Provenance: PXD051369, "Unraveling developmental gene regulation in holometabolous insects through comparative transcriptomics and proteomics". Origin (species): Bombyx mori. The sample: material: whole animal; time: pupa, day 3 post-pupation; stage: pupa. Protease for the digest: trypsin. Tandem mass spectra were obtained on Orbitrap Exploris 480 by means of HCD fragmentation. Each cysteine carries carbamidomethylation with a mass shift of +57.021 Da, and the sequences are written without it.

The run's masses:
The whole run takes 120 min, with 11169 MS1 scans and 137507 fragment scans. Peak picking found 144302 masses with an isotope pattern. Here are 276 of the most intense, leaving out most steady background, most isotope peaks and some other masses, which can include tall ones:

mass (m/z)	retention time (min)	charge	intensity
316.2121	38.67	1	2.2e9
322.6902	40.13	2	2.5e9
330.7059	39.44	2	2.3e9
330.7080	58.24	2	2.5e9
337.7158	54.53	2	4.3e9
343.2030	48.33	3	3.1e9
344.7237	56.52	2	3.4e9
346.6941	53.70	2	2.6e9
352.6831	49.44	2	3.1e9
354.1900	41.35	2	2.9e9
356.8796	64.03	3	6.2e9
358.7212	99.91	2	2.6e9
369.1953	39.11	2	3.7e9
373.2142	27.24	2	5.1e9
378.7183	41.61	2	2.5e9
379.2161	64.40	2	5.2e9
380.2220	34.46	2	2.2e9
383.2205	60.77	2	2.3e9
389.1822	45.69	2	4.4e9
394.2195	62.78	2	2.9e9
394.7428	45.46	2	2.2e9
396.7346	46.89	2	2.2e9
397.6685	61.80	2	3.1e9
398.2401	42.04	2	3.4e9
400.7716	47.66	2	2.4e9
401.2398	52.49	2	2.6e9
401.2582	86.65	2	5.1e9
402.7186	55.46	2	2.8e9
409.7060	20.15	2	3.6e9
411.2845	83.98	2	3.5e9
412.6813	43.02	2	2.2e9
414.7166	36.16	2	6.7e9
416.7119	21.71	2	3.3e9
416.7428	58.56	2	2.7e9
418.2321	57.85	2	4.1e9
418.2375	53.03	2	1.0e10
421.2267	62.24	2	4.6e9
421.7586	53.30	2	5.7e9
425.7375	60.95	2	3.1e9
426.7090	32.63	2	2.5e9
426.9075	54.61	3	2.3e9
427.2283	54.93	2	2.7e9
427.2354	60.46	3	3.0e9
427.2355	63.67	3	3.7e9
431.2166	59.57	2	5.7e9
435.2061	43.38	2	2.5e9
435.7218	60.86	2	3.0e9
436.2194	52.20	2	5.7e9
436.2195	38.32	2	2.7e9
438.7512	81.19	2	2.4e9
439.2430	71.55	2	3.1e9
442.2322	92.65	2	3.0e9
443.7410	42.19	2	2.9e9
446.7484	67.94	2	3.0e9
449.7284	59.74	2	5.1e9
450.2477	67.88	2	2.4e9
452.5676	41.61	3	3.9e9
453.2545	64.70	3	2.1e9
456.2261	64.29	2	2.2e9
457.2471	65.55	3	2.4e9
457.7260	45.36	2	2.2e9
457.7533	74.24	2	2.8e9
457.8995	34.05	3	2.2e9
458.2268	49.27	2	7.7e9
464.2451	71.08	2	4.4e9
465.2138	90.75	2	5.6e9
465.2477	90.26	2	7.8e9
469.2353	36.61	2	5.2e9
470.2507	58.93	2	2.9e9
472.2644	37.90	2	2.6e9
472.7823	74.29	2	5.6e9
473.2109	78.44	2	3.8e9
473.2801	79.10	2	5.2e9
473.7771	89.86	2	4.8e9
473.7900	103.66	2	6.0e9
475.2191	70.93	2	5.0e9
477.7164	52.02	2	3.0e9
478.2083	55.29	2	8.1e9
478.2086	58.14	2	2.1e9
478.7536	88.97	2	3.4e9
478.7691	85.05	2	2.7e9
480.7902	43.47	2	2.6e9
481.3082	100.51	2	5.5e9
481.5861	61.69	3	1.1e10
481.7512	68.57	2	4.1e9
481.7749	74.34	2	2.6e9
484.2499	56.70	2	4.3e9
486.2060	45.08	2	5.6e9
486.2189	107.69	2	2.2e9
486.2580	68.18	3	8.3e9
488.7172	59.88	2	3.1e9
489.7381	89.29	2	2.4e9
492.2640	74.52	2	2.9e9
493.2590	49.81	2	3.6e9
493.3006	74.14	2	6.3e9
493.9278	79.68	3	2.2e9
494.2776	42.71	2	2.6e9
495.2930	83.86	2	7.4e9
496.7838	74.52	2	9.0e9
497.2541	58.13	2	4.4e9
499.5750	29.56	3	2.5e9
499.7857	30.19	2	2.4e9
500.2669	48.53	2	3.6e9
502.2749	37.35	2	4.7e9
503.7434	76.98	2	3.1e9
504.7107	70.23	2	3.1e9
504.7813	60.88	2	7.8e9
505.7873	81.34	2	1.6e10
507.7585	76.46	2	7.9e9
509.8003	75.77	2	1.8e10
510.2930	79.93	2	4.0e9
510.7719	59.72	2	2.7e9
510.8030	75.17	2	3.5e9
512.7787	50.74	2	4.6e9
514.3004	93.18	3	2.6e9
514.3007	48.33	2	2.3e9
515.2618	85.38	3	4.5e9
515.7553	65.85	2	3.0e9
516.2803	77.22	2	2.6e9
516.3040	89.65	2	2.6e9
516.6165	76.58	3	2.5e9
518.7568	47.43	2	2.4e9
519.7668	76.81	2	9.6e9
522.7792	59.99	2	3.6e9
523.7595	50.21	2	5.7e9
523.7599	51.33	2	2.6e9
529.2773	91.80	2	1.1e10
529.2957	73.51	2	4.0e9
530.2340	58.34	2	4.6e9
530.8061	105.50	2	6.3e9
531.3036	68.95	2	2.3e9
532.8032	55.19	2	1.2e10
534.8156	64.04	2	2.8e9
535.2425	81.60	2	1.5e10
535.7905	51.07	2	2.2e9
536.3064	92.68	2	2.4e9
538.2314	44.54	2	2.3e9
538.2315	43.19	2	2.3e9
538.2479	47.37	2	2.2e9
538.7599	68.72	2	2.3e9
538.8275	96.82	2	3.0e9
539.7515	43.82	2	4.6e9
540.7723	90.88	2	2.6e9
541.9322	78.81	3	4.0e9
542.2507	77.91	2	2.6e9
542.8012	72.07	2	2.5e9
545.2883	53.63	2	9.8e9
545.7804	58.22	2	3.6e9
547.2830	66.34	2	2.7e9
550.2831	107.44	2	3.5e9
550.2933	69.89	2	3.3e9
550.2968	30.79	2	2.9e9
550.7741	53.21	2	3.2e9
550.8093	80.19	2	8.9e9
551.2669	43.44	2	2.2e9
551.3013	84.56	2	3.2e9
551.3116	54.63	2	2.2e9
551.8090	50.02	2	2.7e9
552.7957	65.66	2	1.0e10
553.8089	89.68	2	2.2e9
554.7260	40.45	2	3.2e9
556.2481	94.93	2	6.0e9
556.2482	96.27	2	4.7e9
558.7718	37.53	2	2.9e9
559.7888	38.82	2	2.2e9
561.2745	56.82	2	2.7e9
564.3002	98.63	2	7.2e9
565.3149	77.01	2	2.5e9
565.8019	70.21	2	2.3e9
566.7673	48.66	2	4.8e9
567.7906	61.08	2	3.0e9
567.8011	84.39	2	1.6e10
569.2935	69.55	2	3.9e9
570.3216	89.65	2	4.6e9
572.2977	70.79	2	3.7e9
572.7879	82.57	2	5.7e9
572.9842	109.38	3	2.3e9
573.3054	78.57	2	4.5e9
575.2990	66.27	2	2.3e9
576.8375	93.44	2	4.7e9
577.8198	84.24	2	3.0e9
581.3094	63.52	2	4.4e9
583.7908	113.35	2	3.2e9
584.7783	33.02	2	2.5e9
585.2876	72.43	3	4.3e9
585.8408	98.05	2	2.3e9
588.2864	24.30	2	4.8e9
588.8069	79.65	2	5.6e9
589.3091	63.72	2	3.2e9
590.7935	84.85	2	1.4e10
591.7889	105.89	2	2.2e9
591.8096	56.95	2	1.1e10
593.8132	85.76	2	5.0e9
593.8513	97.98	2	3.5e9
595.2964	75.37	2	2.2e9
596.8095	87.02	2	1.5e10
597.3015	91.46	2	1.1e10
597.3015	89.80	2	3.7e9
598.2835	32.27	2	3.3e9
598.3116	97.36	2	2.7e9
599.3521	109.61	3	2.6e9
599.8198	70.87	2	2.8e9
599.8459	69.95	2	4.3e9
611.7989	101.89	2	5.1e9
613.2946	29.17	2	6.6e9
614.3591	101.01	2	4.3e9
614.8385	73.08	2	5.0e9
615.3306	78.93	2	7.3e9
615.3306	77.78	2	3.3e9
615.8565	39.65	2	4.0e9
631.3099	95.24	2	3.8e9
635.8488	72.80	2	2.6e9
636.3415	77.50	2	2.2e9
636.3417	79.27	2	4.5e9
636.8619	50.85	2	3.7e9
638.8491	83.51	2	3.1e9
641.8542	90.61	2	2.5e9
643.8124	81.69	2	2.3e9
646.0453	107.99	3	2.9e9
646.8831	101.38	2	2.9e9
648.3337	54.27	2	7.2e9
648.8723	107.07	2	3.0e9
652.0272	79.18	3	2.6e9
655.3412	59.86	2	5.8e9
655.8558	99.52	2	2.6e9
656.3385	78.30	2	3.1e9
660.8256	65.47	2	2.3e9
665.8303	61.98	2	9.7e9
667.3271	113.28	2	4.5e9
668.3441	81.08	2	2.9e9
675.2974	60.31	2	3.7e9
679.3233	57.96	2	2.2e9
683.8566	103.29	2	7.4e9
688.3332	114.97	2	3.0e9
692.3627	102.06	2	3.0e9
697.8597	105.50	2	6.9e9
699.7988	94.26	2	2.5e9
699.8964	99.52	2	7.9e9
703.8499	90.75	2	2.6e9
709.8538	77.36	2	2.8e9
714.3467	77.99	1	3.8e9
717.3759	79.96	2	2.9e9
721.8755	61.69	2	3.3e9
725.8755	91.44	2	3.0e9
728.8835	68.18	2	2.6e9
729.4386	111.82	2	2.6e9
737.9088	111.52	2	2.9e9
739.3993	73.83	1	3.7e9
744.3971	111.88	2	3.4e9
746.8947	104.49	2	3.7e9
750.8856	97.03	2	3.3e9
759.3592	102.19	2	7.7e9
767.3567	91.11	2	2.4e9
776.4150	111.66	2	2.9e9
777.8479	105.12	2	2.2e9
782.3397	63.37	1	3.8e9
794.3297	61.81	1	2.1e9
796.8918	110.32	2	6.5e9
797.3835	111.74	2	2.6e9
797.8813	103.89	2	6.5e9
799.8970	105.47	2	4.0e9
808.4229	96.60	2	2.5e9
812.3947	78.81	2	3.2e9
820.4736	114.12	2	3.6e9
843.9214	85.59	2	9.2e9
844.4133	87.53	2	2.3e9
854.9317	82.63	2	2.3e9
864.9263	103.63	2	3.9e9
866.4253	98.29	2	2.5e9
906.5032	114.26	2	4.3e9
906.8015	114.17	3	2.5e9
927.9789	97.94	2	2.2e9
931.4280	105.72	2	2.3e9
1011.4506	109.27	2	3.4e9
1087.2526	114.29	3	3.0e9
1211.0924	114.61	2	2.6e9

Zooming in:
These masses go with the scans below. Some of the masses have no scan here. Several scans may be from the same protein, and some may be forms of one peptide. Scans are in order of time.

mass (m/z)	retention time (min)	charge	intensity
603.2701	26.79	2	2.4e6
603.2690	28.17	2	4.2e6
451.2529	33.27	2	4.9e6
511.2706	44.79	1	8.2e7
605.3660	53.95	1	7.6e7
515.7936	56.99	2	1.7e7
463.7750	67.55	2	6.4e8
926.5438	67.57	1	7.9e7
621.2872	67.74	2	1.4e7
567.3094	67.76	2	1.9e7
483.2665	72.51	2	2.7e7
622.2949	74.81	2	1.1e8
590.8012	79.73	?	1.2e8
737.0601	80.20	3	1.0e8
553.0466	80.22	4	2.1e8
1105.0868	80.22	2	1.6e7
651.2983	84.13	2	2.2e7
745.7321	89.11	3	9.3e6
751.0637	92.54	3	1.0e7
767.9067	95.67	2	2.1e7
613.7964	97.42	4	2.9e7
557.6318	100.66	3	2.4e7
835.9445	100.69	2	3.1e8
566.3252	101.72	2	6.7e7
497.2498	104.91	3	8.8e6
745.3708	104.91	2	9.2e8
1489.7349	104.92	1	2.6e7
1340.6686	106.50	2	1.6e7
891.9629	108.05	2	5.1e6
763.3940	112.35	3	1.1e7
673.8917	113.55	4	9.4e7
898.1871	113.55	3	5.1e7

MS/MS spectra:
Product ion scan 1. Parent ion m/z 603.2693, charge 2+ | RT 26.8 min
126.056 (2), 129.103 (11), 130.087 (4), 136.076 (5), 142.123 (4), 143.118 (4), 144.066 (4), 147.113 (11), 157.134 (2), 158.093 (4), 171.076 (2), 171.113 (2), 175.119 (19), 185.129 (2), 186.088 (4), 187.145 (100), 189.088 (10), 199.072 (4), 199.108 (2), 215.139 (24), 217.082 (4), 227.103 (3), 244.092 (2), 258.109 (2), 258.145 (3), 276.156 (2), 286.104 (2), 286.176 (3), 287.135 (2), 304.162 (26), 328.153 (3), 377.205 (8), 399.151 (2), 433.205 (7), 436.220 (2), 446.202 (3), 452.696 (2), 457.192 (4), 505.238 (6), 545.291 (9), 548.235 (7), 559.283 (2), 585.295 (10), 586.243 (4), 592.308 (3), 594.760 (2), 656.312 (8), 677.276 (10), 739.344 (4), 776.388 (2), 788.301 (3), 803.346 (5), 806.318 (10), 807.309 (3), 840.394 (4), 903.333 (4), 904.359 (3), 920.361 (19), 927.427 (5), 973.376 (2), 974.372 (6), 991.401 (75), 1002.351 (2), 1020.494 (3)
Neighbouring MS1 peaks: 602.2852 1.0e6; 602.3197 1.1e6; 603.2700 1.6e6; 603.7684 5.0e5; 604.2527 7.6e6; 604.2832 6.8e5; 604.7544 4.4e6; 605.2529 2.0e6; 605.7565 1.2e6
Best match: TIANEEN[Deamidated]EER (confidence 0.99)
Annotated peaks: 157.134: IA-28 internal | 158.093: y1-17 | 175.119: y1 | 185.129: IA internal | 186.088: AN internal | 187.145: a2 | 215.139: b2 | 244.092: NE internal | 286.176: b3 | 287.135: y2-17 | 304.162: y2 | 433.205: y3 | 548.235: y4 | 594.760: precursor-17(2+) | 677.276: y5 | 788.301: y6-18 | 806.318: y6 | 903.333: y7-17 | 920.361: y7 | 974.372: y8-17 | 991.401: y8

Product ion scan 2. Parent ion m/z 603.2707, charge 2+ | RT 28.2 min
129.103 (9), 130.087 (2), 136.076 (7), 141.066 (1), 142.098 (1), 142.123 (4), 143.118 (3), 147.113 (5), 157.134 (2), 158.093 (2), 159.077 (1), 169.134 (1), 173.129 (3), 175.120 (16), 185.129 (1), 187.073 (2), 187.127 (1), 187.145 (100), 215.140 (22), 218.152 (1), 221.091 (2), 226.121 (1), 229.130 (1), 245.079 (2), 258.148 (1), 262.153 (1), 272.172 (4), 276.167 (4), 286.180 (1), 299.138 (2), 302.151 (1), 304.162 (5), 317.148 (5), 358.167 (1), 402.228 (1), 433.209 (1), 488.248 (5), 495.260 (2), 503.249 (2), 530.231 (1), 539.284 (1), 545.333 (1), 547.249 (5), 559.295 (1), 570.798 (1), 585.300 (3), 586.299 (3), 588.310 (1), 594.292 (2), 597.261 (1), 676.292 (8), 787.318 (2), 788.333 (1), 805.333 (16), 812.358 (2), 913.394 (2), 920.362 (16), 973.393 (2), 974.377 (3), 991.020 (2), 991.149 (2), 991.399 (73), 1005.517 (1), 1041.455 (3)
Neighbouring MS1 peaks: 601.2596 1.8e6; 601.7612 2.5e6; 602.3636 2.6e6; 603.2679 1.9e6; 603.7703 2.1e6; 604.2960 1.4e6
Same precursor as scan 1. A modification may sit on another residue here, which would move the fragments between the two sites. Recurring here: scan 1's b2, b3, y1, y2, y3, y7 and y8.
Best match: TIAN[Deamidated]EENEER (confidence 0.99)
Annotated peaks: 157.134: IA-28 internal | 158.093: y1-17 | 159.077: AN[Deamidated]-28 internal | 175.120: y1 | 185.129: IA internal | 187.073: AN[Deamidated] internal | 187.145: a2 | 215.140: b2 | 245.079: N[Deamidated]E internal | 286.180: b3 | 304.162: y2 | 433.209: y3 | 547.249: y4 | 676.292: y5 | 787.318: y6-18 | 805.333: y6 | 920.362: y7 | 973.393: y8-18 | 974.377: y8-17 | 991.399: y8

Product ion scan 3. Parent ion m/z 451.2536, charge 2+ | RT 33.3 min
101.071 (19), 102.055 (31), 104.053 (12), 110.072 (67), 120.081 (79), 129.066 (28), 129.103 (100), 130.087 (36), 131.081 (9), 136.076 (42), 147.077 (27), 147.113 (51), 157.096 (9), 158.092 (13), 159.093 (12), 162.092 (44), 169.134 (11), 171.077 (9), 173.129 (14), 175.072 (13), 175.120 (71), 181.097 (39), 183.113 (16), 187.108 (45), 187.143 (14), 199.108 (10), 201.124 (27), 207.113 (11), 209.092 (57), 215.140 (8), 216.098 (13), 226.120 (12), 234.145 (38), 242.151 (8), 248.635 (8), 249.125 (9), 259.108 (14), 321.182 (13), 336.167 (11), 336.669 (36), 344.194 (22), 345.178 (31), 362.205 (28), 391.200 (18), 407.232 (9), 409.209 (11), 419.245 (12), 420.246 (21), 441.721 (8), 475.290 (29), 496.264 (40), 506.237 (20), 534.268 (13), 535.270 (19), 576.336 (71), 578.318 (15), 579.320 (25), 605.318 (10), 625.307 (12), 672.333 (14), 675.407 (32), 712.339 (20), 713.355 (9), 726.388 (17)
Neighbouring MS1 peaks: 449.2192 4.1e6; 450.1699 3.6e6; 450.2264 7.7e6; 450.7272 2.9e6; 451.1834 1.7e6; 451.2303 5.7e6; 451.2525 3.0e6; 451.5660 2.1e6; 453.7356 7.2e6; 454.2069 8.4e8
Best match: EPVTIQSK (confidence 0.98)
Annotated peaks: 101.071: Imm-Q | 102.055: a1 | 129.103: y1-18 | 130.087: y1-17 | 147.113: y1 | 199.108: a2 | 209.092: b2-18 | 234.145: y2 | 344.194: y3-18 | 345.178: y3-17 | 362.205: y3 | 409.209: b4-18 | 475.290: y4 | 576.336: y5 | 675.407: y6

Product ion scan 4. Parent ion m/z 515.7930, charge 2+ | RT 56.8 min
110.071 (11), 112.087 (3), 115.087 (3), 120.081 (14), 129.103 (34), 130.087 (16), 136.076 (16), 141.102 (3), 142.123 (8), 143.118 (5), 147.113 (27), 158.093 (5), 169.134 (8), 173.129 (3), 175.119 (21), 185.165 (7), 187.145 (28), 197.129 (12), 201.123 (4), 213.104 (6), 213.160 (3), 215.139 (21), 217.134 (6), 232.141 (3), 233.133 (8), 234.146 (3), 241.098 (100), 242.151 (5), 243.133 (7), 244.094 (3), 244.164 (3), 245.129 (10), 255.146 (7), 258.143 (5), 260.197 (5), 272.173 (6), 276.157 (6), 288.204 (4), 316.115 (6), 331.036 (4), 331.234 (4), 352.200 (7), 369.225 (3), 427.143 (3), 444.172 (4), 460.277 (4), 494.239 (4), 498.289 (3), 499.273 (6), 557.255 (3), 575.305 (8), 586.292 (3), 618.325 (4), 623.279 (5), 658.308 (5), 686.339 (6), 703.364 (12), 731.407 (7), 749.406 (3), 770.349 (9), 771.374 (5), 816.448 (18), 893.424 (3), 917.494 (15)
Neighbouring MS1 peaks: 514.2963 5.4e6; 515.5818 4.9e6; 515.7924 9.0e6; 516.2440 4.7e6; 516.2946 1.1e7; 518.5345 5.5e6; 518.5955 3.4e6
Best match: ITLQDEAIK (confidence 0.99)
Annotated peaks: 129.103: y1-18 | 130.087: y1-17 | 147.113: y1 | 187.145: a2 | 197.129: b2-18 | 215.139: b2 | 260.197: y2 | 316.115: DEA internal | 331.234: y3 | 444.172: QDEA internal | 460.277: y4 | 575.305: y5 | 686.339: y6-17 | 703.364: y6 | 816.448: y7 | 917.494: y8

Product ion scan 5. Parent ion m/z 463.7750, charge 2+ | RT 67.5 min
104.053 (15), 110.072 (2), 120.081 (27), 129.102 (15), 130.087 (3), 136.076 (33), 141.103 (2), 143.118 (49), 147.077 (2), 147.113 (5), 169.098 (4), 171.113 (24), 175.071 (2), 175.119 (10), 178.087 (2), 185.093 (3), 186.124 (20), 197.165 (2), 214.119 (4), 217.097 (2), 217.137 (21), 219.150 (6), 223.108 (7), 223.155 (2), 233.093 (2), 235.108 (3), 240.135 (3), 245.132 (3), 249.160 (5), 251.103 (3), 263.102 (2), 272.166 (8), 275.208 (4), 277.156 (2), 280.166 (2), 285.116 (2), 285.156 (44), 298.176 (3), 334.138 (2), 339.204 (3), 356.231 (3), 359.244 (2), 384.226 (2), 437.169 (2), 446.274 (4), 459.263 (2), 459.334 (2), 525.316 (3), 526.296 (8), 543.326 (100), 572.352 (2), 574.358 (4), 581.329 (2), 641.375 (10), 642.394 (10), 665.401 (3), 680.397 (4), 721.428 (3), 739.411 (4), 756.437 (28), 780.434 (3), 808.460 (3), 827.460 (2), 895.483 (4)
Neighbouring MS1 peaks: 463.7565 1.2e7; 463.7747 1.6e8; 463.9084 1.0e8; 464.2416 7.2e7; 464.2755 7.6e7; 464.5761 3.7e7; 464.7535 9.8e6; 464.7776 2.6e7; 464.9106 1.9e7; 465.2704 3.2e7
Best match: GINVPSLAR (confidence 0.99)
Annotated peaks: 143.118: a2 | 171.113: b2 | 175.119: y1 | 185.093: PS internal | 186.124: NV-28 internal | 214.119: NV internal | 272.166: y5(2+) | 280.166: PSL-18 internal | 285.156: b3 | 298.176: PSL internal | 356.231: a4 | 359.244: y3 | 384.226: b4 | 446.274: y4 | 525.316: y5-18 | 526.296: y5-17 | 543.326: y5 | 642.394: y6 | 739.411: y7-17 | 756.437: y7

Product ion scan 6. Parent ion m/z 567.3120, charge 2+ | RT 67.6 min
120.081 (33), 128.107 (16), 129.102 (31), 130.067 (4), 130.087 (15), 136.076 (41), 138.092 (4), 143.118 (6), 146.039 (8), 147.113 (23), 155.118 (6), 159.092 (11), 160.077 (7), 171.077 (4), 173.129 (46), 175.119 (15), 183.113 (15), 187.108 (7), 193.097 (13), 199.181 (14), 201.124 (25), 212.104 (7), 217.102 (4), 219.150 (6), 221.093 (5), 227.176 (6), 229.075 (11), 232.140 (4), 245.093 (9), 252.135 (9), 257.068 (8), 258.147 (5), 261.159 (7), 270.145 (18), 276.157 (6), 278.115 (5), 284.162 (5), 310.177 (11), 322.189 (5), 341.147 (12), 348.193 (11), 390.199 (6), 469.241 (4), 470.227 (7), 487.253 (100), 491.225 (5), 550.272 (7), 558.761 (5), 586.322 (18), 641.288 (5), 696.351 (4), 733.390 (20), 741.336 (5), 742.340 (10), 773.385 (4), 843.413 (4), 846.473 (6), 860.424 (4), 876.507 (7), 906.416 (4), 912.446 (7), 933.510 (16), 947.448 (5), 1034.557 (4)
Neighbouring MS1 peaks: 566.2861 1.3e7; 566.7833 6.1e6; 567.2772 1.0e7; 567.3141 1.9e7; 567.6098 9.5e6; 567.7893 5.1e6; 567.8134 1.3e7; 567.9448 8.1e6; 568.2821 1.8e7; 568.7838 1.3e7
Best match: VTSLFVPNEK (confidence 0.99)
Annotated peaks: 120.081: Imm-F | 129.102: y1-18 | 130.087: y1-17 | 147.113: y1 | 173.129: a2 | 183.113: b2-18 | 201.124: b2 | 212.104: PN internal | 258.147: y2-18 | 261.159: LF internal | 270.145: b3-18 | 276.157: y2 | 341.147: PNE internal | 348.193: SLF internal | 390.199: y3 | 469.241: y4-18 | 470.227: y4-17 | 487.253: y4 | 586.322: y5 | 733.390: y6 | 846.473: y7 | 933.510: y8 | 1034.557: y9

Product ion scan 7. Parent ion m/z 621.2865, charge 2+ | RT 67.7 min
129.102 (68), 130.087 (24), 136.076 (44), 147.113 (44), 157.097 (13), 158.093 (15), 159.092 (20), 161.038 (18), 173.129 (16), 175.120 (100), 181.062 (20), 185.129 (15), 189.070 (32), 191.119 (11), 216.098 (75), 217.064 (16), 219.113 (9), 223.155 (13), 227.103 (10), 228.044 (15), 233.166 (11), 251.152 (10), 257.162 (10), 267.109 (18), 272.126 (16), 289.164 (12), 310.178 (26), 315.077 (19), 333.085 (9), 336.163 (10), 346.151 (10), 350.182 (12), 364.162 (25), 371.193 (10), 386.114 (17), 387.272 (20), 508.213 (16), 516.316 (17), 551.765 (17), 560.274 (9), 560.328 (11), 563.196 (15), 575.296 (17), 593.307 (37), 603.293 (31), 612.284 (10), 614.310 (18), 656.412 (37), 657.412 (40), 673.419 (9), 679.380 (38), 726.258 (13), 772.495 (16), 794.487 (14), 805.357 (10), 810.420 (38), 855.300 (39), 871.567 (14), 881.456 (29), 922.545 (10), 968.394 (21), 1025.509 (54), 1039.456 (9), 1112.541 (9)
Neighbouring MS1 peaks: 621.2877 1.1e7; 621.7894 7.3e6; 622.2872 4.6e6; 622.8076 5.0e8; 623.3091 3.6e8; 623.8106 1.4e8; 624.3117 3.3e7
Best match: M[Oxidation]S[Dehydrated]GSAMYELVR (confidence 0.90)
Annotated peaks: 136.076: Imm-Y | 158.093: y1-17 | 175.120: y1 | 189.070: a2 | 216.098: GSA internal | 217.064: b2 | 257.162: y2-17 | 387.272: y3 | 516.316: y4 | 563.196: b6 | 612.284: precursor-18(2+) | 679.380: y5 | 726.258: b7 | 810.420: y6 | 855.300: b8 | 881.456: y7 | 968.394: b9 | 1025.509: y9

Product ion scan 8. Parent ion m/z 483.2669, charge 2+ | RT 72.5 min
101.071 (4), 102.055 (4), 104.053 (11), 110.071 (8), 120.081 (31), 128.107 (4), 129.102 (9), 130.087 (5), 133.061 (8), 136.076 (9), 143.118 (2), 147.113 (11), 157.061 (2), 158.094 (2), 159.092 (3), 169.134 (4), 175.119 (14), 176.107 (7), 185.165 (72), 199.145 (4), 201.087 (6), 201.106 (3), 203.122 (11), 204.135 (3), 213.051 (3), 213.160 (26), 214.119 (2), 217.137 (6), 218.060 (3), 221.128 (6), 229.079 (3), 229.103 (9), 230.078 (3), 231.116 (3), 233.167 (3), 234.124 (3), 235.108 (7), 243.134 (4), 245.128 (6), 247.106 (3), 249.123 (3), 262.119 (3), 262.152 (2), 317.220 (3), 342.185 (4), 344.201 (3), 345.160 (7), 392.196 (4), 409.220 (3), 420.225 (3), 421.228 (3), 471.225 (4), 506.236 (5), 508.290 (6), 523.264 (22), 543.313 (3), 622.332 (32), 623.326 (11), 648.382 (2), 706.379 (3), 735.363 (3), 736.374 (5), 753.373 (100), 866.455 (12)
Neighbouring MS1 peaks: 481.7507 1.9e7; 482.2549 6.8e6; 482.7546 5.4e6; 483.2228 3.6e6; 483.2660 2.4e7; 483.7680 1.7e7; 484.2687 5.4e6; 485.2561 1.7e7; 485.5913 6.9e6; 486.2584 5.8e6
Best match: VIMVNFSR (confidence 0.99)
Annotated peaks: 104.053: Imm-M | 120.081: Imm-F | 158.094: y1-17 | 175.119: y1 | 185.165: a2 | 203.122: MV-28 internal | 213.160: b2 | 214.119: VN internal | 231.116: MV internal | 234.124: NF-28 internal | 235.108: FS internal | 245.128: y2-17 | 262.119: NF internal | 262.152: y2 | 344.201: b3 | 345.160: MVN internal | 392.196: y3-17 | 409.220: y3 | 506.236: y4-17 | 523.264: y4 | 622.332: y5 | 735.363: y6-18 | 753.373: y6 | 866.455: y7

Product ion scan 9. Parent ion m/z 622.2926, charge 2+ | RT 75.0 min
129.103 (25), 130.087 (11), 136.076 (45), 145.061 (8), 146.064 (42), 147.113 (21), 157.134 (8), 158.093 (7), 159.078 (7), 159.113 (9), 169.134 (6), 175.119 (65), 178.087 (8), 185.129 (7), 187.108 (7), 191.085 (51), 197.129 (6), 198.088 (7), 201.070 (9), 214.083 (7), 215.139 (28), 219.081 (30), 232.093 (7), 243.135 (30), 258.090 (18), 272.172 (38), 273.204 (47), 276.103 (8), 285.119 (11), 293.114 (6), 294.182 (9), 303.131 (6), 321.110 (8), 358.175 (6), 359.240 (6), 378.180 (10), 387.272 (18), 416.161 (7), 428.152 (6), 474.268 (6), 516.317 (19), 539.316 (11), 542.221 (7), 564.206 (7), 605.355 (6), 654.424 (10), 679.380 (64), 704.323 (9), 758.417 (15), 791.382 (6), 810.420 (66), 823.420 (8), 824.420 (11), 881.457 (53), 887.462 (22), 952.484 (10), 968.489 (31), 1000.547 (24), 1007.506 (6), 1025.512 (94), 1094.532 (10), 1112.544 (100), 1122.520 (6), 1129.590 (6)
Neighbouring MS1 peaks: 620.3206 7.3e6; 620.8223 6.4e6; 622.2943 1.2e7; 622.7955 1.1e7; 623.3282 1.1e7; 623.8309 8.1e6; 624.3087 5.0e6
Against scan 7, this peptide measures about 2.01 Da heavier. Shared peaks include scan 7's y1, y3, y4, y5, y6, y7 and y9. Shifted by that mass: scan 7's b2 to 219.081.
Best match: MSGSAMYELVR (confidence 0.99)
Annotated peaks: 136.076: Imm-Y | 145.061: SG internal | 158.093: y1-17 | 159.078: SA internal | 175.119: y1 | 191.085: a2 | 201.070: b2-18 | 214.083: SGS-18 internal | 215.139: EL-28 internal | 219.081: b2 | 232.093: SGS internal | 243.135: EL internal | 258.090: b3-18 | 276.103: b3 | 293.114: YE internal | 303.131: SGSA internal | 387.272: y3 | 416.161: b5-18 | 516.317: y4 | 679.380: y5 | 810.420: y6 | 881.457: y7 | 968.489: y8 | 1007.506: y9-18 | 1025.512: y9 | 1094.532: y10-18 | 1112.544: y10

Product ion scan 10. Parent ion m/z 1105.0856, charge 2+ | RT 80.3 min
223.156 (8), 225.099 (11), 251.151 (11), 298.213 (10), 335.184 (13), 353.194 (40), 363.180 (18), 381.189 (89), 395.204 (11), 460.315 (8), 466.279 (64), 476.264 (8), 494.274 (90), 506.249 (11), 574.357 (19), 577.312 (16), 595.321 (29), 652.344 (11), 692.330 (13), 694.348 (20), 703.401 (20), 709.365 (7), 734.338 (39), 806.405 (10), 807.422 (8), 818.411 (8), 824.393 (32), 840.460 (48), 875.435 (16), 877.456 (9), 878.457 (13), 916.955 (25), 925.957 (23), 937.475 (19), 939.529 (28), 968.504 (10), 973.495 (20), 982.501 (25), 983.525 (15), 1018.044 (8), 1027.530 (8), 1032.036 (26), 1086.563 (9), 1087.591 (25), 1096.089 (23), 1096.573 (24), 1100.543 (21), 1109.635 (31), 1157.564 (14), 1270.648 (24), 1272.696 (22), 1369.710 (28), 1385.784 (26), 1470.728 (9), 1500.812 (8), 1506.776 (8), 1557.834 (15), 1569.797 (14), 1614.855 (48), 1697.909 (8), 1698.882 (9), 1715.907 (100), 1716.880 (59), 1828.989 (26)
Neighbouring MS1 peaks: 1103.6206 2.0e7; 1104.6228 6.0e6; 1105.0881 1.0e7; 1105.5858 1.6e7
Best match: VGSHITGGDLYGIVHENTLVK (confidence 0.99)
Annotated peaks: 223.156: HI-28 internal | 225.099: SH internal | 251.151: HI internal | 353.194: a4 | 363.180: b4-18 | 381.189: b4 | 395.204: GSHI internal | 460.315: y4 | 466.279: a5 | 476.264: b5-18 | 494.274: b5 | 574.357: y5 | 577.312: b6-18 | 595.321: b6 | 652.344: b7 | 703.401: y6 | 709.365: b8 | 818.411: b16(2+) | 824.393: b9 | 840.460: y7 | 875.435: b17(2+) | 916.955: b18-18(2+) | 925.957: b18(2+) | 937.475: b10 | 939.529: y8 | 973.495: b19-18(2+) | 982.501: b19(2+) | 983.525: y18(2+) | 1018.044: y19-18(2+) | 1032.036: b20(2+) | 1096.089: precursor-18(2+) | 1096.573: precursor-17(2+) | 1100.543: b11 | 1109.635: y10 | 1157.564: b12 | 1270.648: b13 | 1272.696: y11 | 1369.710: b14 | 1385.784: y12 | 1500.812: y13 | 1506.776: b15 | 1557.834: y14 | 1614.855: y15 | 1698.882: y16-17 | 1715.907: y16 | 1828.989: y17

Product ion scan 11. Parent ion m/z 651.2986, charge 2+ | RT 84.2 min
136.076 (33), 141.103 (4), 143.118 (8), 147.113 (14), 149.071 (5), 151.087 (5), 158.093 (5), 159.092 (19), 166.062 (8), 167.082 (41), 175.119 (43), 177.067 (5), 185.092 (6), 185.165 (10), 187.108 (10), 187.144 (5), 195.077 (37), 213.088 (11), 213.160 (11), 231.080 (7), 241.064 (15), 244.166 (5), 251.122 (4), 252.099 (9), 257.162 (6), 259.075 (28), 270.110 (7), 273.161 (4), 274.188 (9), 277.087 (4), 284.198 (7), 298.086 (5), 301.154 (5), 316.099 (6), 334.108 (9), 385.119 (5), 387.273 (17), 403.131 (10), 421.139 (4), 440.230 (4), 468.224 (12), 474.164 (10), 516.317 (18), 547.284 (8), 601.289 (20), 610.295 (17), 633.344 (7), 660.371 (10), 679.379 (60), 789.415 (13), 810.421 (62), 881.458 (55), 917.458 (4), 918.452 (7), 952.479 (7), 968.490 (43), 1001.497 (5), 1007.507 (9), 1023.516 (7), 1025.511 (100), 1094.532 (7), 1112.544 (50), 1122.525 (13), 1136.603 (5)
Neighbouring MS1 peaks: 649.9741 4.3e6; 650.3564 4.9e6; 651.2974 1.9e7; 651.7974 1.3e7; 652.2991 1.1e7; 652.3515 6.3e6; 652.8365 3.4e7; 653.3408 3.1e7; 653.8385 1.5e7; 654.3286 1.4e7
Compared with scan 9, the neutral mass is about 58.01 Da heavier. Shared peaks include that scan's y3, y4, y5, y6, y7, y8, y9 and y10. Moved by the same mass: that scan's b2 to 277.087, b3 to 334.108.
Best match: [Acetyl]-M[Oxidation]SGSAMYELVR (confidence 0.90)
Annotated peaks: 136.076: Imm-Y | 158.093: y1-17 | 175.119: y1 | 185.165: LV-28 internal | 213.088: b2-64 | 213.160: LV internal | 257.162: y2-17 | 259.075: b2-18 | 270.110: b3-64 | 274.188: y2 | 277.087: b2 | 316.099: b3-18 | 334.108: b3 | 387.273: y3 | 403.131: b4-18 | 421.139: b4 | 474.164: b5-18 | 516.317: y4 | 679.379: y5 | 810.421: y6 | 881.458: y7 | 968.490: y8 | 1007.507: y9-18 | 1025.511: y9 | 1094.532: y10-18 | 1112.544: y10

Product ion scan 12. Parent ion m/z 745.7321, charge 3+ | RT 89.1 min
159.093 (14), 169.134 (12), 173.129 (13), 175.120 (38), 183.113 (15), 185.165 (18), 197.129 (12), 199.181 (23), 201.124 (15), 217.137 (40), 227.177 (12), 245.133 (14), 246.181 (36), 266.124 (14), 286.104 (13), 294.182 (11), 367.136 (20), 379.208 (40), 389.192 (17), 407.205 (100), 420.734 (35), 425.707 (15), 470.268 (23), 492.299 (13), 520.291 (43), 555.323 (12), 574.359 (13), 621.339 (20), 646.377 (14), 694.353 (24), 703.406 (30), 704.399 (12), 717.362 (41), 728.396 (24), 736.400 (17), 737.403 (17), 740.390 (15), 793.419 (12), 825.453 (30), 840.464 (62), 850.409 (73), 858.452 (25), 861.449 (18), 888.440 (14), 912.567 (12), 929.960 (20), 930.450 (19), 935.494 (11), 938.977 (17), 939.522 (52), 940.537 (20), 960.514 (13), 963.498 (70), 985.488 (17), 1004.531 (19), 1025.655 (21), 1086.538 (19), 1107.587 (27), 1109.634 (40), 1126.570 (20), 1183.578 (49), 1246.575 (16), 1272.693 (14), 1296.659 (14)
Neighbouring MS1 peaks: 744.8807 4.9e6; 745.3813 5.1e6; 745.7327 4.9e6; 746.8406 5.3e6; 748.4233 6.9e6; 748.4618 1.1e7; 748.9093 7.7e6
Relative to scan 10, this peptide measures about 26.02 Da heavier. Recurring here: that scan's y5, y6, y7, y8, y10 and y11. Moved by the same mass: that scan's b4 to 407.205, b5 to 520.291, b6 to 621.339, b9 to 850.409, b10 to 963.498.
Best match: [Delta:H(2)C(2)]-VGSHITGGDLYGIVHENTLVK (confidence 0.60)
Annotated peaks: 183.113: b2 | 246.181: y2 | 379.208: a4 | 389.192: b4-18 | 407.205: b4 | 420.734: y7(2+) | 425.707: b9(2+) | 470.268: y8(2+) | 520.291: b5 | 555.323: y10(2+) | 574.359: y5 | 621.339: b6 | 703.406: y6 | 717.362: b8-18 | 840.464: y7 | 850.409: b9 | 858.452: y16(2+) | 888.440: b17(2+) | 929.960: b18-18(2+) | 930.450: b18-17(2+) | 935.494: a10 | 938.977: b18(2+) | 939.522: y8 | 963.498: b10 | 1109.634: y10 | 1126.570: b11 | 1183.578: b12 | 1272.693: y11 | 1296.659: b13

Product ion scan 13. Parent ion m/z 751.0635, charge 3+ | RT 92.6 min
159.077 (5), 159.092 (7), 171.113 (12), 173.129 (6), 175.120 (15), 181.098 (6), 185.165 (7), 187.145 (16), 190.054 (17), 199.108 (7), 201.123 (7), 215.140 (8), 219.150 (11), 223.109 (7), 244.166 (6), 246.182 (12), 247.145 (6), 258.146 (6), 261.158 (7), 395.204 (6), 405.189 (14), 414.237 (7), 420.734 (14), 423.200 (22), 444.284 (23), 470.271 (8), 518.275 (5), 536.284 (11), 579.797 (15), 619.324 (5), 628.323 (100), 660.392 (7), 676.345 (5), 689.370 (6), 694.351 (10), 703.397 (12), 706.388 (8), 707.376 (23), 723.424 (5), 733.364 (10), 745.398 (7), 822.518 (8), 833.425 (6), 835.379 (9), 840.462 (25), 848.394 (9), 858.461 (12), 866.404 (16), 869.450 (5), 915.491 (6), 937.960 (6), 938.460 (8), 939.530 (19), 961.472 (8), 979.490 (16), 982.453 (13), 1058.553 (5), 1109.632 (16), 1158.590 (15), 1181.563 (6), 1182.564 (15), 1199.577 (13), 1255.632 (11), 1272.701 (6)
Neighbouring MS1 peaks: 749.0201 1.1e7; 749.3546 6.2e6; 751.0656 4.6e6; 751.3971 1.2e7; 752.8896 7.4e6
Compared with scan 10, the neutral mass is about 42.01 Da heavier. The peaks in common include scan 10's y6, y7, y8, y10 and y11. Shifted by that mass: that scan's b4 to 423.200, b5 to 536.284, b7 to 694.351, b9 to 866.404, b10 to 979.490.
Best match: [Acetyl]-VGSHITGGDLYGIVHENTLVK (confidence 0.85)
Annotated peaks: 159.077: TG internal | 171.113: a2 | 181.098: b2-18 | 187.145: IT-28 internal | 199.108: b2 | 215.140: IT internal | 246.182: y2 | 258.146: a3 | 395.204: a4 | 405.189: b4-18 | 420.734: y7(2+) | 423.200: b4 | 470.271: y8(2+) | 518.275: b5-18 | 536.284: b5 | 619.324: b6-18 | 676.345: b7-18 | 694.351: b7 | 703.397: y6 | 733.364: b8-18 | 745.398: precursor-17(3+) | 840.462: y7 | 848.394: b9-18 | 858.461: y16(2+) | 866.404: b9 | 937.960: b18-18(2+) | 938.460: b18-17(2+) | 939.530: y8 | 961.472: b10-18 | 979.490: b10 | 1109.632: y10 | 1181.563: b12-18 | 1199.577: b12 | 1272.701: y11

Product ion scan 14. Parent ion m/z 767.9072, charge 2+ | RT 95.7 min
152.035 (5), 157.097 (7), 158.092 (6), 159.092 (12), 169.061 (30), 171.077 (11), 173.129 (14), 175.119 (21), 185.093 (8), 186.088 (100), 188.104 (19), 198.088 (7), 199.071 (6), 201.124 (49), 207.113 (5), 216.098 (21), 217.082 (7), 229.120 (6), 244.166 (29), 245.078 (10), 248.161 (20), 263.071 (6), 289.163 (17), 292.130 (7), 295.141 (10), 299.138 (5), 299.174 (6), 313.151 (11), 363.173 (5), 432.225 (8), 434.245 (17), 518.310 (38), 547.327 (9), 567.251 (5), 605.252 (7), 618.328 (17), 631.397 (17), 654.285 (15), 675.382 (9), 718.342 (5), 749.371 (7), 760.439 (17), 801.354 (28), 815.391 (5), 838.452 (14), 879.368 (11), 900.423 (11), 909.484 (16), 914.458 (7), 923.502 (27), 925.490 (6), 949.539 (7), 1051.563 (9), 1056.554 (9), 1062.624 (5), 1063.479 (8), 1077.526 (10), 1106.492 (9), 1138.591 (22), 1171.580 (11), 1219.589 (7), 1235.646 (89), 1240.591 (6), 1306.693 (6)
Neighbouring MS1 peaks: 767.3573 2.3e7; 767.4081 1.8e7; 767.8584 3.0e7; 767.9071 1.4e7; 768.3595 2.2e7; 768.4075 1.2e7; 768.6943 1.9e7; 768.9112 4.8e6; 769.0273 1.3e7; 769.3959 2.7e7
Best match: DIN[Deamidated]ELTQSIYIPK (confidence 0.50)
Annotated peaks: 201.124: a2 | 229.120: b2 | 244.166: y2 | 949.539: y8 | 1062.624: y9 | 1306.693: y11

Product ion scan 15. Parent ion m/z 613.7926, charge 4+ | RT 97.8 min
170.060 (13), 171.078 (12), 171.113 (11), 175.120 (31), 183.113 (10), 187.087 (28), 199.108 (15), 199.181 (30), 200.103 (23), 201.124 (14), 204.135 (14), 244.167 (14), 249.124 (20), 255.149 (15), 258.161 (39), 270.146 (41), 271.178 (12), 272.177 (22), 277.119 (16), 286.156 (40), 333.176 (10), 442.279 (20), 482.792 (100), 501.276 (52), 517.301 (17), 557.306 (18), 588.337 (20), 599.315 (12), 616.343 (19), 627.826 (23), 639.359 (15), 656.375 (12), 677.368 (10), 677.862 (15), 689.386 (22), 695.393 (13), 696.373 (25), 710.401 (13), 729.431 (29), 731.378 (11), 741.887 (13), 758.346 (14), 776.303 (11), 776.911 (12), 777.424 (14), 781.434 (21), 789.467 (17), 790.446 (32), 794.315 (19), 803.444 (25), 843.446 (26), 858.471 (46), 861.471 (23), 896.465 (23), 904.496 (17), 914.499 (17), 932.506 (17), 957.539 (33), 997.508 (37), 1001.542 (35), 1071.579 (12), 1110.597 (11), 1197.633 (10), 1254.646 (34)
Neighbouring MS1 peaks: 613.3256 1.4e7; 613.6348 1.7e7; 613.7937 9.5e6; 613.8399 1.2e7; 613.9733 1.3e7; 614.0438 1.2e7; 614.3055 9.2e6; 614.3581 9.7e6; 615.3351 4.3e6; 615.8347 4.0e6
Best match: WLEDGDFQDIDFKFPHESVK (confidence 0.60)
Annotated peaks: 272.177: a2 | 599.315: y5 | 696.373: y6 | 731.378: y12(2+) | 843.446: y7

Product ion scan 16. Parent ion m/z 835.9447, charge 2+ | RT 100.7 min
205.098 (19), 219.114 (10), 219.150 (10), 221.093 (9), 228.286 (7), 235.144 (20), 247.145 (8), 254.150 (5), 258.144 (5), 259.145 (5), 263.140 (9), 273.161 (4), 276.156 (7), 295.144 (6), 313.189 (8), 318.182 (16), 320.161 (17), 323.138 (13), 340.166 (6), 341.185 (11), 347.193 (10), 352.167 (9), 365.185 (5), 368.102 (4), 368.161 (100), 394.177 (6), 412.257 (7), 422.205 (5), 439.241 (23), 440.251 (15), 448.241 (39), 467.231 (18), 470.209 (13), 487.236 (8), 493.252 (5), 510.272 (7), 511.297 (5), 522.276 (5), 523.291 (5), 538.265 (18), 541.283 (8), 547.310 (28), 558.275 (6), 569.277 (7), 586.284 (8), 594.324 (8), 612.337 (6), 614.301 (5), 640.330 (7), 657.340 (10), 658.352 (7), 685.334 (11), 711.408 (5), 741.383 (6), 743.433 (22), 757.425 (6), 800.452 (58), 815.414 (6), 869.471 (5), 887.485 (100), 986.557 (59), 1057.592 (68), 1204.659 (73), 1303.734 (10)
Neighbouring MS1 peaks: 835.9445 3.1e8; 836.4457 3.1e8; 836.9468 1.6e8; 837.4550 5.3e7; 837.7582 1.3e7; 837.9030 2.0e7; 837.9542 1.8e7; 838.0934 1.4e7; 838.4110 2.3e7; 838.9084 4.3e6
Best match: FGYVFAVSGPVVTAEK (confidence 0.99)
Annotated peaks: 205.098: b2 | 219.114: FA internal | 219.150: VF-28 internal | 221.093: GY internal | 235.144: YV-28 internal | 247.145: VF internal | 254.150: GPV internal | 258.144: y2-18 | 263.140: YV internal | 276.156: y2 | 318.182: VFA internal | 320.161: GYV internal | 340.166: a3 | 341.185: VSGP internal | 347.193: y3 | 368.161: b3 | 448.241: y4 | 467.231: b4 | 547.310: y5 | 594.324: y12-17(2+) | 614.301: b5 | 657.340: a6 | 685.334: b6 | 743.433: y7 | 800.452: y8 | 869.471: y9-18 | 887.485: y9 | 986.557: y10 | 1057.592: y11 | 1204.659: y12 | 1303.734: y13

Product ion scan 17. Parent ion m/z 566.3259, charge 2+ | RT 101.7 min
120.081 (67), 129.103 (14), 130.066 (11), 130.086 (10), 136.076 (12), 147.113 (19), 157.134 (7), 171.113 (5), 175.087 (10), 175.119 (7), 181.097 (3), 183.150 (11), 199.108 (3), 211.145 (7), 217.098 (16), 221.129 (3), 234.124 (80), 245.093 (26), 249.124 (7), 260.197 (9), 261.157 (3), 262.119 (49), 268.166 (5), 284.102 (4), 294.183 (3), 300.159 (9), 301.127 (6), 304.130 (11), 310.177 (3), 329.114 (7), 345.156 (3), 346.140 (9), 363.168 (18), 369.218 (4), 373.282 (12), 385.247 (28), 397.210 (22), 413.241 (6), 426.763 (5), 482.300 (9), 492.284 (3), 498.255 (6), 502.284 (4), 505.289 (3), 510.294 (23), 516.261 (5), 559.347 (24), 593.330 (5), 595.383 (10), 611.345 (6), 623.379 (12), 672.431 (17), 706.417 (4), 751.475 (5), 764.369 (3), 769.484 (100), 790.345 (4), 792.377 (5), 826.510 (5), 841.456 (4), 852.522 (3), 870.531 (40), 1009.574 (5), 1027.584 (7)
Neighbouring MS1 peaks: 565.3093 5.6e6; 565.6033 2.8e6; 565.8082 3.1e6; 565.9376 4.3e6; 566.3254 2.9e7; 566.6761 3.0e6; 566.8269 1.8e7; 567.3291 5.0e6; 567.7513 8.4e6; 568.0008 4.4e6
Best match: NFTPLGELLK (confidence 0.99)
Annotated peaks: 120.081: Imm-F | 129.103: y1-18 | 130.086: y1-17 | 147.113: y1 | 171.113: LG internal | 181.097: TP-18 internal | 183.150: PL-28 internal | 199.108: TP internal | 211.145: PL internal | 221.129: FT-28 internal | 234.124: a2 | 245.093: b2-17 | 249.124: FT internal | 260.197: y2 | 262.119: b2 | 268.166: PLG internal | 345.156: b3-18 | 346.140: b3-17 | 363.168: b3 | 373.282: y3 | 385.247: y7(2+) | 397.210: PLGE internal | 413.241: LGEL internal | 426.763: y8-18(2+) | 510.294: PLGEL internal | 559.347: y5 | 623.379: PLGELL internal | 672.431: y6 | 751.475: y7-18 | 769.484: y7 | 852.522: y8-18 | 870.531: y8

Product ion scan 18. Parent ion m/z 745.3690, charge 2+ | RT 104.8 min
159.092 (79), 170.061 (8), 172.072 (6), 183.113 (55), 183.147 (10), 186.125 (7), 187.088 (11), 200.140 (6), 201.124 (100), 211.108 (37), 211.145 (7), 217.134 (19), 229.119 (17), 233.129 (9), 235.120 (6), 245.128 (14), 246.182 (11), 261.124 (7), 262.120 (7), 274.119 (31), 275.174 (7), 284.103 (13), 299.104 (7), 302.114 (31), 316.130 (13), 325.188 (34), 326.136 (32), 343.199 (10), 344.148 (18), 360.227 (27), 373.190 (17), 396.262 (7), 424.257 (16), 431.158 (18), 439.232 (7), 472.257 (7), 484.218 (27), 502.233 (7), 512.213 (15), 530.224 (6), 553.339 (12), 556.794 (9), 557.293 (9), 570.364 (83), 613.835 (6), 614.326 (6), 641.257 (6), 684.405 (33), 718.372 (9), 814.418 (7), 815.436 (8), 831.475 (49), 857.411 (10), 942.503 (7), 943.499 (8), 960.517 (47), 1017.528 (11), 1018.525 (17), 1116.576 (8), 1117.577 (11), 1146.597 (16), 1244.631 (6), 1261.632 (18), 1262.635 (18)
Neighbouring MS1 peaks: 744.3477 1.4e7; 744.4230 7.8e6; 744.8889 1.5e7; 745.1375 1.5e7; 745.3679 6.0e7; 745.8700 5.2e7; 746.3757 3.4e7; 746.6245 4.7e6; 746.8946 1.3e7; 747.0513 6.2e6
Best match: EVDWEFNPLNVK (confidence 0.99)
Annotated peaks: 159.092: Imm-W | 201.124: a2 | 211.108: b2-18 | 211.145: PL internal | 229.119: b2 | 246.182: y2 | 262.120: FN internal | 274.119: DW-28 internal | 302.114: DW internal | 316.130: WE internal | 325.188: NPL internal | 326.136: b3-18 | 343.199: y3-17 | 344.148: b3 | 360.227: y3 | 424.257: PLNV internal | 431.158: DWE internal | 439.232: NPLN internal | 472.257: FNPL internal | 502.233: a4 | 512.213: b4-18 | 530.224: b4 | 553.339: y5-17 | 570.364: y5 | 641.257: b5-18 | 684.405: y6 | 831.475: y7 | 942.503: y8-18 | 943.499: y8-17 | 960.517: y8 | 1146.597: y9 | 1261.632: y10 | 1262.635: y10+i

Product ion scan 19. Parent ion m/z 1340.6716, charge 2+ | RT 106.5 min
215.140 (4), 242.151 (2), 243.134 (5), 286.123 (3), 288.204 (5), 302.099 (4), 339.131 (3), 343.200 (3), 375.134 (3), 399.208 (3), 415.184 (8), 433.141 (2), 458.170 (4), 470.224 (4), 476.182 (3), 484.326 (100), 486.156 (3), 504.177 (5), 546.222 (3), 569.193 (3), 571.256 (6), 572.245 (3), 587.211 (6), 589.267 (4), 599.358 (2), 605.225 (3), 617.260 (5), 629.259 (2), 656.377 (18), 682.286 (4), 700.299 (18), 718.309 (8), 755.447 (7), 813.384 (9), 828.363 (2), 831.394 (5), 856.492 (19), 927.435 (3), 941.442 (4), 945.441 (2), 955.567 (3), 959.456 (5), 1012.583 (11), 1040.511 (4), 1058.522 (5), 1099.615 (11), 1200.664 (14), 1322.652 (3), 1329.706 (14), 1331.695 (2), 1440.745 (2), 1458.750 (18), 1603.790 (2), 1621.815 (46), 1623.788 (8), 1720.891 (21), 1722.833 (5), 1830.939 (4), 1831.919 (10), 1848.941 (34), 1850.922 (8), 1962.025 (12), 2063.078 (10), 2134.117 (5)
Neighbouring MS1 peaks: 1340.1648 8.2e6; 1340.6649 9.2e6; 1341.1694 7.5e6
Best match: LEGDMATIQVYEETSGVTVGDPVLR as its M+1 isotope (confidence 0.99)
Annotated peaks: 215.140: a2 | 242.151: IQ internal | 243.134: b2 | 288.204: y2 | 302.099: EGD internal | 343.200: TIQ internal | 375.134: GDMA internal | 415.184: b4 | 433.141: EGDM internal | 484.326: y4 | 546.222: b5 | 589.267: a6 | 599.358: y5 | 617.260: b6 | 656.377: y6 | 700.299: b7-18 | 718.309: b7 | 755.447: y7 | 813.384: b8-18 | 831.394: b8 | 856.492: y8 | 941.442: b9-18 | 955.567: y9 | 959.456: b9 | 1012.583: y10 | 1040.511: b10-18 | 1058.522: b10 | 1099.615: y11 | 1200.664: y12 | 1329.706: y13 | 1440.745: y14-18 | 1458.750: y14 | 1603.790: y15-18 | 1621.815: y15 | 1720.891: y16 | 1830.939: y17-18 | 1831.919: y17-17 | 1848.941: y17 | 1962.025: y18 | 2063.078: y19 | 2134.117: y20

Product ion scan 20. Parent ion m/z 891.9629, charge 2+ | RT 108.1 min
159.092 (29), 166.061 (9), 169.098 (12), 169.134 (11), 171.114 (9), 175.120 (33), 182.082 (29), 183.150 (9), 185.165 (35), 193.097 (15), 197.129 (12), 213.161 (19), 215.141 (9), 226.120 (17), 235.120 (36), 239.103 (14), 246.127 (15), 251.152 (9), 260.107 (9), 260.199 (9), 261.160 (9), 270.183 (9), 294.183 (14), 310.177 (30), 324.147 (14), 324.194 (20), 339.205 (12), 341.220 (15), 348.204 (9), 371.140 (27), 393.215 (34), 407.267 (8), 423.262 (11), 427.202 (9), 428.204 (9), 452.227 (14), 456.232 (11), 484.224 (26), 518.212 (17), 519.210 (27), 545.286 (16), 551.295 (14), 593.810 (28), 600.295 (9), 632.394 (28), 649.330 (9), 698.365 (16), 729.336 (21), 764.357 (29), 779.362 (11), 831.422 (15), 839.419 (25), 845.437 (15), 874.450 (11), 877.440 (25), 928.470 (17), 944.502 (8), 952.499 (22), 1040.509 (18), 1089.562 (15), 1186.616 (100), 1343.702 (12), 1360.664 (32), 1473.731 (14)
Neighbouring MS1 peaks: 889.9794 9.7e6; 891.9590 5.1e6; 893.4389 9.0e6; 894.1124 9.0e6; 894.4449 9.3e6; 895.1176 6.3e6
Best match: [Gln->pyro-Glu]-QLVCIPHITEADLYK (confidence 0.99)
Annotated peaks: 197.129: a2 | 310.177: y2 | 324.194: b3 | 348.204: IPH internal | 423.262: y3 | 456.232: a4 | 484.224: b4 | 545.286: y9(2+) | 593.810: y10(2+) | 649.330: PHITEA internal | 831.422: b7 | 839.419: y7 | 944.502: b8 | 952.499: y8 | 1089.562: y9 | 1186.616: y10 | 1360.664: b12

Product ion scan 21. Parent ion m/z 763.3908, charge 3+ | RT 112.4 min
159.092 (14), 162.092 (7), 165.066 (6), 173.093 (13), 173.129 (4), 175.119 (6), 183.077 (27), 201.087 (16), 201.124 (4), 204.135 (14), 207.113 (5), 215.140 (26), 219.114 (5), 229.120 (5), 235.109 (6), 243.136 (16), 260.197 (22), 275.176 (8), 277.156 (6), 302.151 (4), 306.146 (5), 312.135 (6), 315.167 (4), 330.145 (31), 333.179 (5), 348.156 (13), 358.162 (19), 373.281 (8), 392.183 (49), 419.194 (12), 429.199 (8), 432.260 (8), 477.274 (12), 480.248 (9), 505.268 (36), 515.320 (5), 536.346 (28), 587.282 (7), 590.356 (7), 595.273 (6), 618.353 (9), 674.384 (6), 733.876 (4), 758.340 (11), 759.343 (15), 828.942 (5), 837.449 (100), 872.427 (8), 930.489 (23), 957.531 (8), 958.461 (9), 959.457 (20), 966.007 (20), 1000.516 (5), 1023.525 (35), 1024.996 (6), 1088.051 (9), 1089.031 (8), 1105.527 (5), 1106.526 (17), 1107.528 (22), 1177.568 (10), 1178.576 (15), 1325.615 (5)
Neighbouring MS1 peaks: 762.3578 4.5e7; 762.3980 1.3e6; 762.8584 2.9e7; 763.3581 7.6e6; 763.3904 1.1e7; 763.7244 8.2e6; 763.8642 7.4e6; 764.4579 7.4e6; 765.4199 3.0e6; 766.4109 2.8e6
Best match: LEDAWPFIRDEIEIEIGSR (confidence 0.90)
Annotated peaks: 159.092: Imm-W | 175.119: y1 | 215.140: a2 | 243.136: b2 | 302.151: y3-17 | 358.162: b3 | 429.199: b4 | 432.260: y4 | 674.384: y6 | 828.942: y14-17(2+) | 837.449: y14(2+) | 930.489: y15(2+) | 966.007: y16(2+) | 1023.525: y17(2+) | 1088.051: y18(2+)

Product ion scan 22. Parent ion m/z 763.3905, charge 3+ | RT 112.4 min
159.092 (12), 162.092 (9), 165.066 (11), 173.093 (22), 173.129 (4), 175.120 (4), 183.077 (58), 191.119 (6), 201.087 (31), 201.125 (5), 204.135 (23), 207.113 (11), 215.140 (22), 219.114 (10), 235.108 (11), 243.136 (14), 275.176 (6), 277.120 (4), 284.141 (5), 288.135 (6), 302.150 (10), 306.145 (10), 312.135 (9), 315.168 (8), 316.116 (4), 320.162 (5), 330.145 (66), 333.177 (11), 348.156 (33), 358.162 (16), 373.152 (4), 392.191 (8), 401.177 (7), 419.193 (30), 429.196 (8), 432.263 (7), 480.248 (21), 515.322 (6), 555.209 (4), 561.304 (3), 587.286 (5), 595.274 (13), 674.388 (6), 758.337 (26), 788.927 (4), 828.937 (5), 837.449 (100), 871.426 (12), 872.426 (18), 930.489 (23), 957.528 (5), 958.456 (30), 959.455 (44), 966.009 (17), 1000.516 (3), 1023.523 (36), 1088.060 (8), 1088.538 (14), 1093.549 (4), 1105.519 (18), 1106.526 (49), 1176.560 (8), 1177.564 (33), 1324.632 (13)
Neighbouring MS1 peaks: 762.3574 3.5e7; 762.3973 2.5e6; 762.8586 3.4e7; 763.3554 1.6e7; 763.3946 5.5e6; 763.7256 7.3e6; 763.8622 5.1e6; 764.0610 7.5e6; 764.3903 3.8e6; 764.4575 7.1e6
The same precursor as scan 21 and at about the same time. The peaks in common include that scan's y1, y4, y6, y14(2+), y15(2+), y16(2+), y17(2+) and y18(2+).
Best match: LEDAWPFIRDEIEIEIGSR (confidence 0.99)
Annotated peaks: 159.092: Imm-W | 175.120: y1 | 215.140: a2 | 243.136: b2 | 302.150: y3-17 | 316.116: EDA internal | 358.162: b3 | 373.152: DAW internal | 401.177: RDE internal | 429.196: b4 | 432.263: y4 | 561.304: y5 | 674.388: y6 | 788.927: y13(2+) | 828.937: y14-17(2+) | 837.449: y14(2+) | 930.489: y15(2+) | 966.009: y16(2+) | 1023.523: y17(2+) | 1088.060: y18(2+)

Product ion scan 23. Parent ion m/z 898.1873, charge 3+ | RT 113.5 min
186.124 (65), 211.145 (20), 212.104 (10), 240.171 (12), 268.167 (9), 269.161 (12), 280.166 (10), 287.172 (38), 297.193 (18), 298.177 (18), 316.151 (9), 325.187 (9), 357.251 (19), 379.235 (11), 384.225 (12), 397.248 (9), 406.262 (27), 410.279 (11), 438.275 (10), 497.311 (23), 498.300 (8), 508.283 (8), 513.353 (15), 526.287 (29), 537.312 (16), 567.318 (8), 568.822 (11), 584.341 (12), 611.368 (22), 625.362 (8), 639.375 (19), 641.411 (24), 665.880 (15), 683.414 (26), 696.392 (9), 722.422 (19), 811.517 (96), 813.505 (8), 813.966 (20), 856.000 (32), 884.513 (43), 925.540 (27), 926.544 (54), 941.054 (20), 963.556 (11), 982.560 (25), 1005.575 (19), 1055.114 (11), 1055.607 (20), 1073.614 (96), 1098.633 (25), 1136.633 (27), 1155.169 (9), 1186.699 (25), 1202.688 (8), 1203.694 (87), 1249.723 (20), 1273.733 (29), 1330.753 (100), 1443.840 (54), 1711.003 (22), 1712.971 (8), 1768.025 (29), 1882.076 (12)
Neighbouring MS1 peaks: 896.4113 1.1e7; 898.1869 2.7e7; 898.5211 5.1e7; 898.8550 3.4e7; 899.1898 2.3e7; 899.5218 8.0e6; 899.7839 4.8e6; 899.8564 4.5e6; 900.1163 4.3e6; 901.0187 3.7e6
Best match: TGKPLSVELGPGILGSIFDGIQRPLK (confidence 0.99)
Annotated peaks: 186.124: GK internal | 211.145: PL internal | 212.104: GPG internal | 268.167: LGP internal | 269.161: b3-18 | 280.166: PLS-18 internal | 287.172: b3 | 298.177: PLS internal | 316.151: SVE internal | 325.187: LGPG internal | 357.251: y3 | 384.225: b4 | 397.248: PLSV internal | 406.262: y7(2+) | 438.275: PGILG internal | 497.311: b5 | 513.353: y4 | 526.287: PLSVE internal | 537.312: y9(2+) | 567.318: b6-17 | 568.822: b12(2+) | 584.341: b6 | 625.362: b13(2+) | 639.375: PLSVEL internal | 641.411: y5 | 665.880: y12(2+) | 683.414: b7 | 722.422: y13(2+) | 811.517: y7 | 856.000: y16(2+) | 884.513: y17(2+) | 925.540: b9 | 926.544: y8 | 941.054: y18(2+) | 982.560: b10 | 1005.575: y19(2+) | 1055.114: y20(2+) | 1055.607: y9-18 | 1073.614: y9 | 1098.633: y21(2+) | 1136.633: b12 | 1155.169: y22(2+) | 1186.699: y10 | 1203.694: y23(2+) | 1249.723: b13 | 1273.733: y11 | 1330.753: y12 | 1443.840: y13 | 1711.003: y16 | 1768.025: y17

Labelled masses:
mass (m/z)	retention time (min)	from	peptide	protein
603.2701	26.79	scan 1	TIANEEN[Deamidated]EER	H(+)-transporting two-sector ATPase (A1E9B3)
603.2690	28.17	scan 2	TIAN[Deamidated]EENEER	H(+)-transporting two-sector ATPase (A1E9B3)
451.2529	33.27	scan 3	EPVTIQSK	Uncharacterized protein (A0A8R1WNA2)
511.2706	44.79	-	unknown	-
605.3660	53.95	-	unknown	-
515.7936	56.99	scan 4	ITLQDEAIK	Uncharacterized protein (A0A8R1WNA2)
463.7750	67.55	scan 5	GINVPSLAR	H(+)-transporting two-sector ATPase (A1E9B3)
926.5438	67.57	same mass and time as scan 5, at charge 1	GINVPSLAR	H(+)-transporting two-sector ATPase (A1E9B3)
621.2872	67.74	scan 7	M[Oxidation]S[Dehydrated]GSAMYELVR	H(+)-transporting two-sector ATPase (A1E9B3)
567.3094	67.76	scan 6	VTSLFVPNEK	Uncharacterized protein (A0A8R1WNA2)
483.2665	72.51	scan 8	VIMVNFSR	Uncharacterized protein (A0A8R1WNA2)
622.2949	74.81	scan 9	MSGSAMYELVR	H(+)-transporting two-sector ATPase (A1E9B3)
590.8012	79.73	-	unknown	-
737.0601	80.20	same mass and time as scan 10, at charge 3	VGSHITGGDLYGIVHENTLVK	H(+)-transporting two-sector ATPase (A1E9B3)
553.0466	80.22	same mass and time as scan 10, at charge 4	VGSHITGGDLYGIVHENTLVK	H(+)-transporting two-sector ATPase (A1E9B3)
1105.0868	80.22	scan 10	VGSHITGGDLYGIVHENTLVK	H(+)-transporting two-sector ATPase (A1E9B3)
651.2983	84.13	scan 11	[Acetyl]-M[Oxidation]SGSAMYELVR	H(+)-transporting two-sector ATPase (A1E9B3)
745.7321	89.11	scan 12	[Delta:H(2)C(2)]-VGSHITGGDLYGIVHENTLVK (uncertain)	H(+)-transporting two-sector ATPase (A1E9B3), if the peptide is right
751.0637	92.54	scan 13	[Acetyl]-VGSHITGGDLYGIVHENTLVK	H(+)-transporting two-sector ATPase (A1E9B3)
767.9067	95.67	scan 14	DIN[Deamidated]ELTQSIYIPK (only a guess)	H(+)-transporting two-sector ATPase (A1E9B3), if the peptide is right
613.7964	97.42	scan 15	WLEDGDFQDIDFKFPHESVK (uncertain)	Uncharacterized protein (A0A8R1WNA2), if the peptide is right
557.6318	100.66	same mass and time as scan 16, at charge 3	FGYVFAVSGPVVTAEK	H(+)-transporting two-sector ATPase (A1E9B3)
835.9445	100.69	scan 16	FGYVFAVSGPVVTAEK	H(+)-transporting two-sector ATPase (A1E9B3)
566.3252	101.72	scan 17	NFTPLGELLK	Uncharacterized protein (A0A8R1WNA2)
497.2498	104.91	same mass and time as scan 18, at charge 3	EVDWEFNPLNVK	H(+)-transporting two-sector ATPase (A1E9B3)
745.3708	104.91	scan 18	EVDWEFNPLNVK	H(+)-transporting two-sector ATPase (A1E9B3)
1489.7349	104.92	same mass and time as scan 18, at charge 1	EVDWEFNPLNVK	H(+)-transporting two-sector ATPase (A1E9B3)
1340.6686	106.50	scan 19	LEGDMATIQVYEETSGVTVGDPVLR as its M+1 isotope	H(+)-transporting two-sector ATPase (A1E9B3)
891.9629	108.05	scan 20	[Gln->pyro-Glu]-QLVCIPHITEADLYK	Uncharacterized protein (A0A8R1WNA2)
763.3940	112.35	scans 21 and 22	LEDAWPFIRDEIEIEIGSR	Uncharacterized protein (A0A8R1WNA2)
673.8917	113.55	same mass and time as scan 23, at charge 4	TGKPLSVELGPGILGSIFDGIQRPLK	H(+)-transporting two-sector ATPase (A1E9B3)
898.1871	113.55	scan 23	TGKPLSVELGPGILGSIFDGIQRPLK	H(+)-transporting two-sector ATPase (A1E9B3)

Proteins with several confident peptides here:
- Scans 1, 2, 5, 7, 9, 10, 11, 13, 16, 18, 19 and 23: 8 peptides of H(+)-transporting two-sector ATPase (100037424, A1E9B3). These scans cover residues 9-45, 58-108 and 122-163 of its 617 residues. Scans 12 and 14 may belong here too.
- Scans 3, 4, 6, 8, 17, 20, 21 and 22: 7 peptides of Uncharacterized protein (101736728, A0A8R1WNA2). These scans cover residues 31-74, 80-89, 123-131, 136-143 and 224-231 of its 254 residues. Scan 15 may belong here too.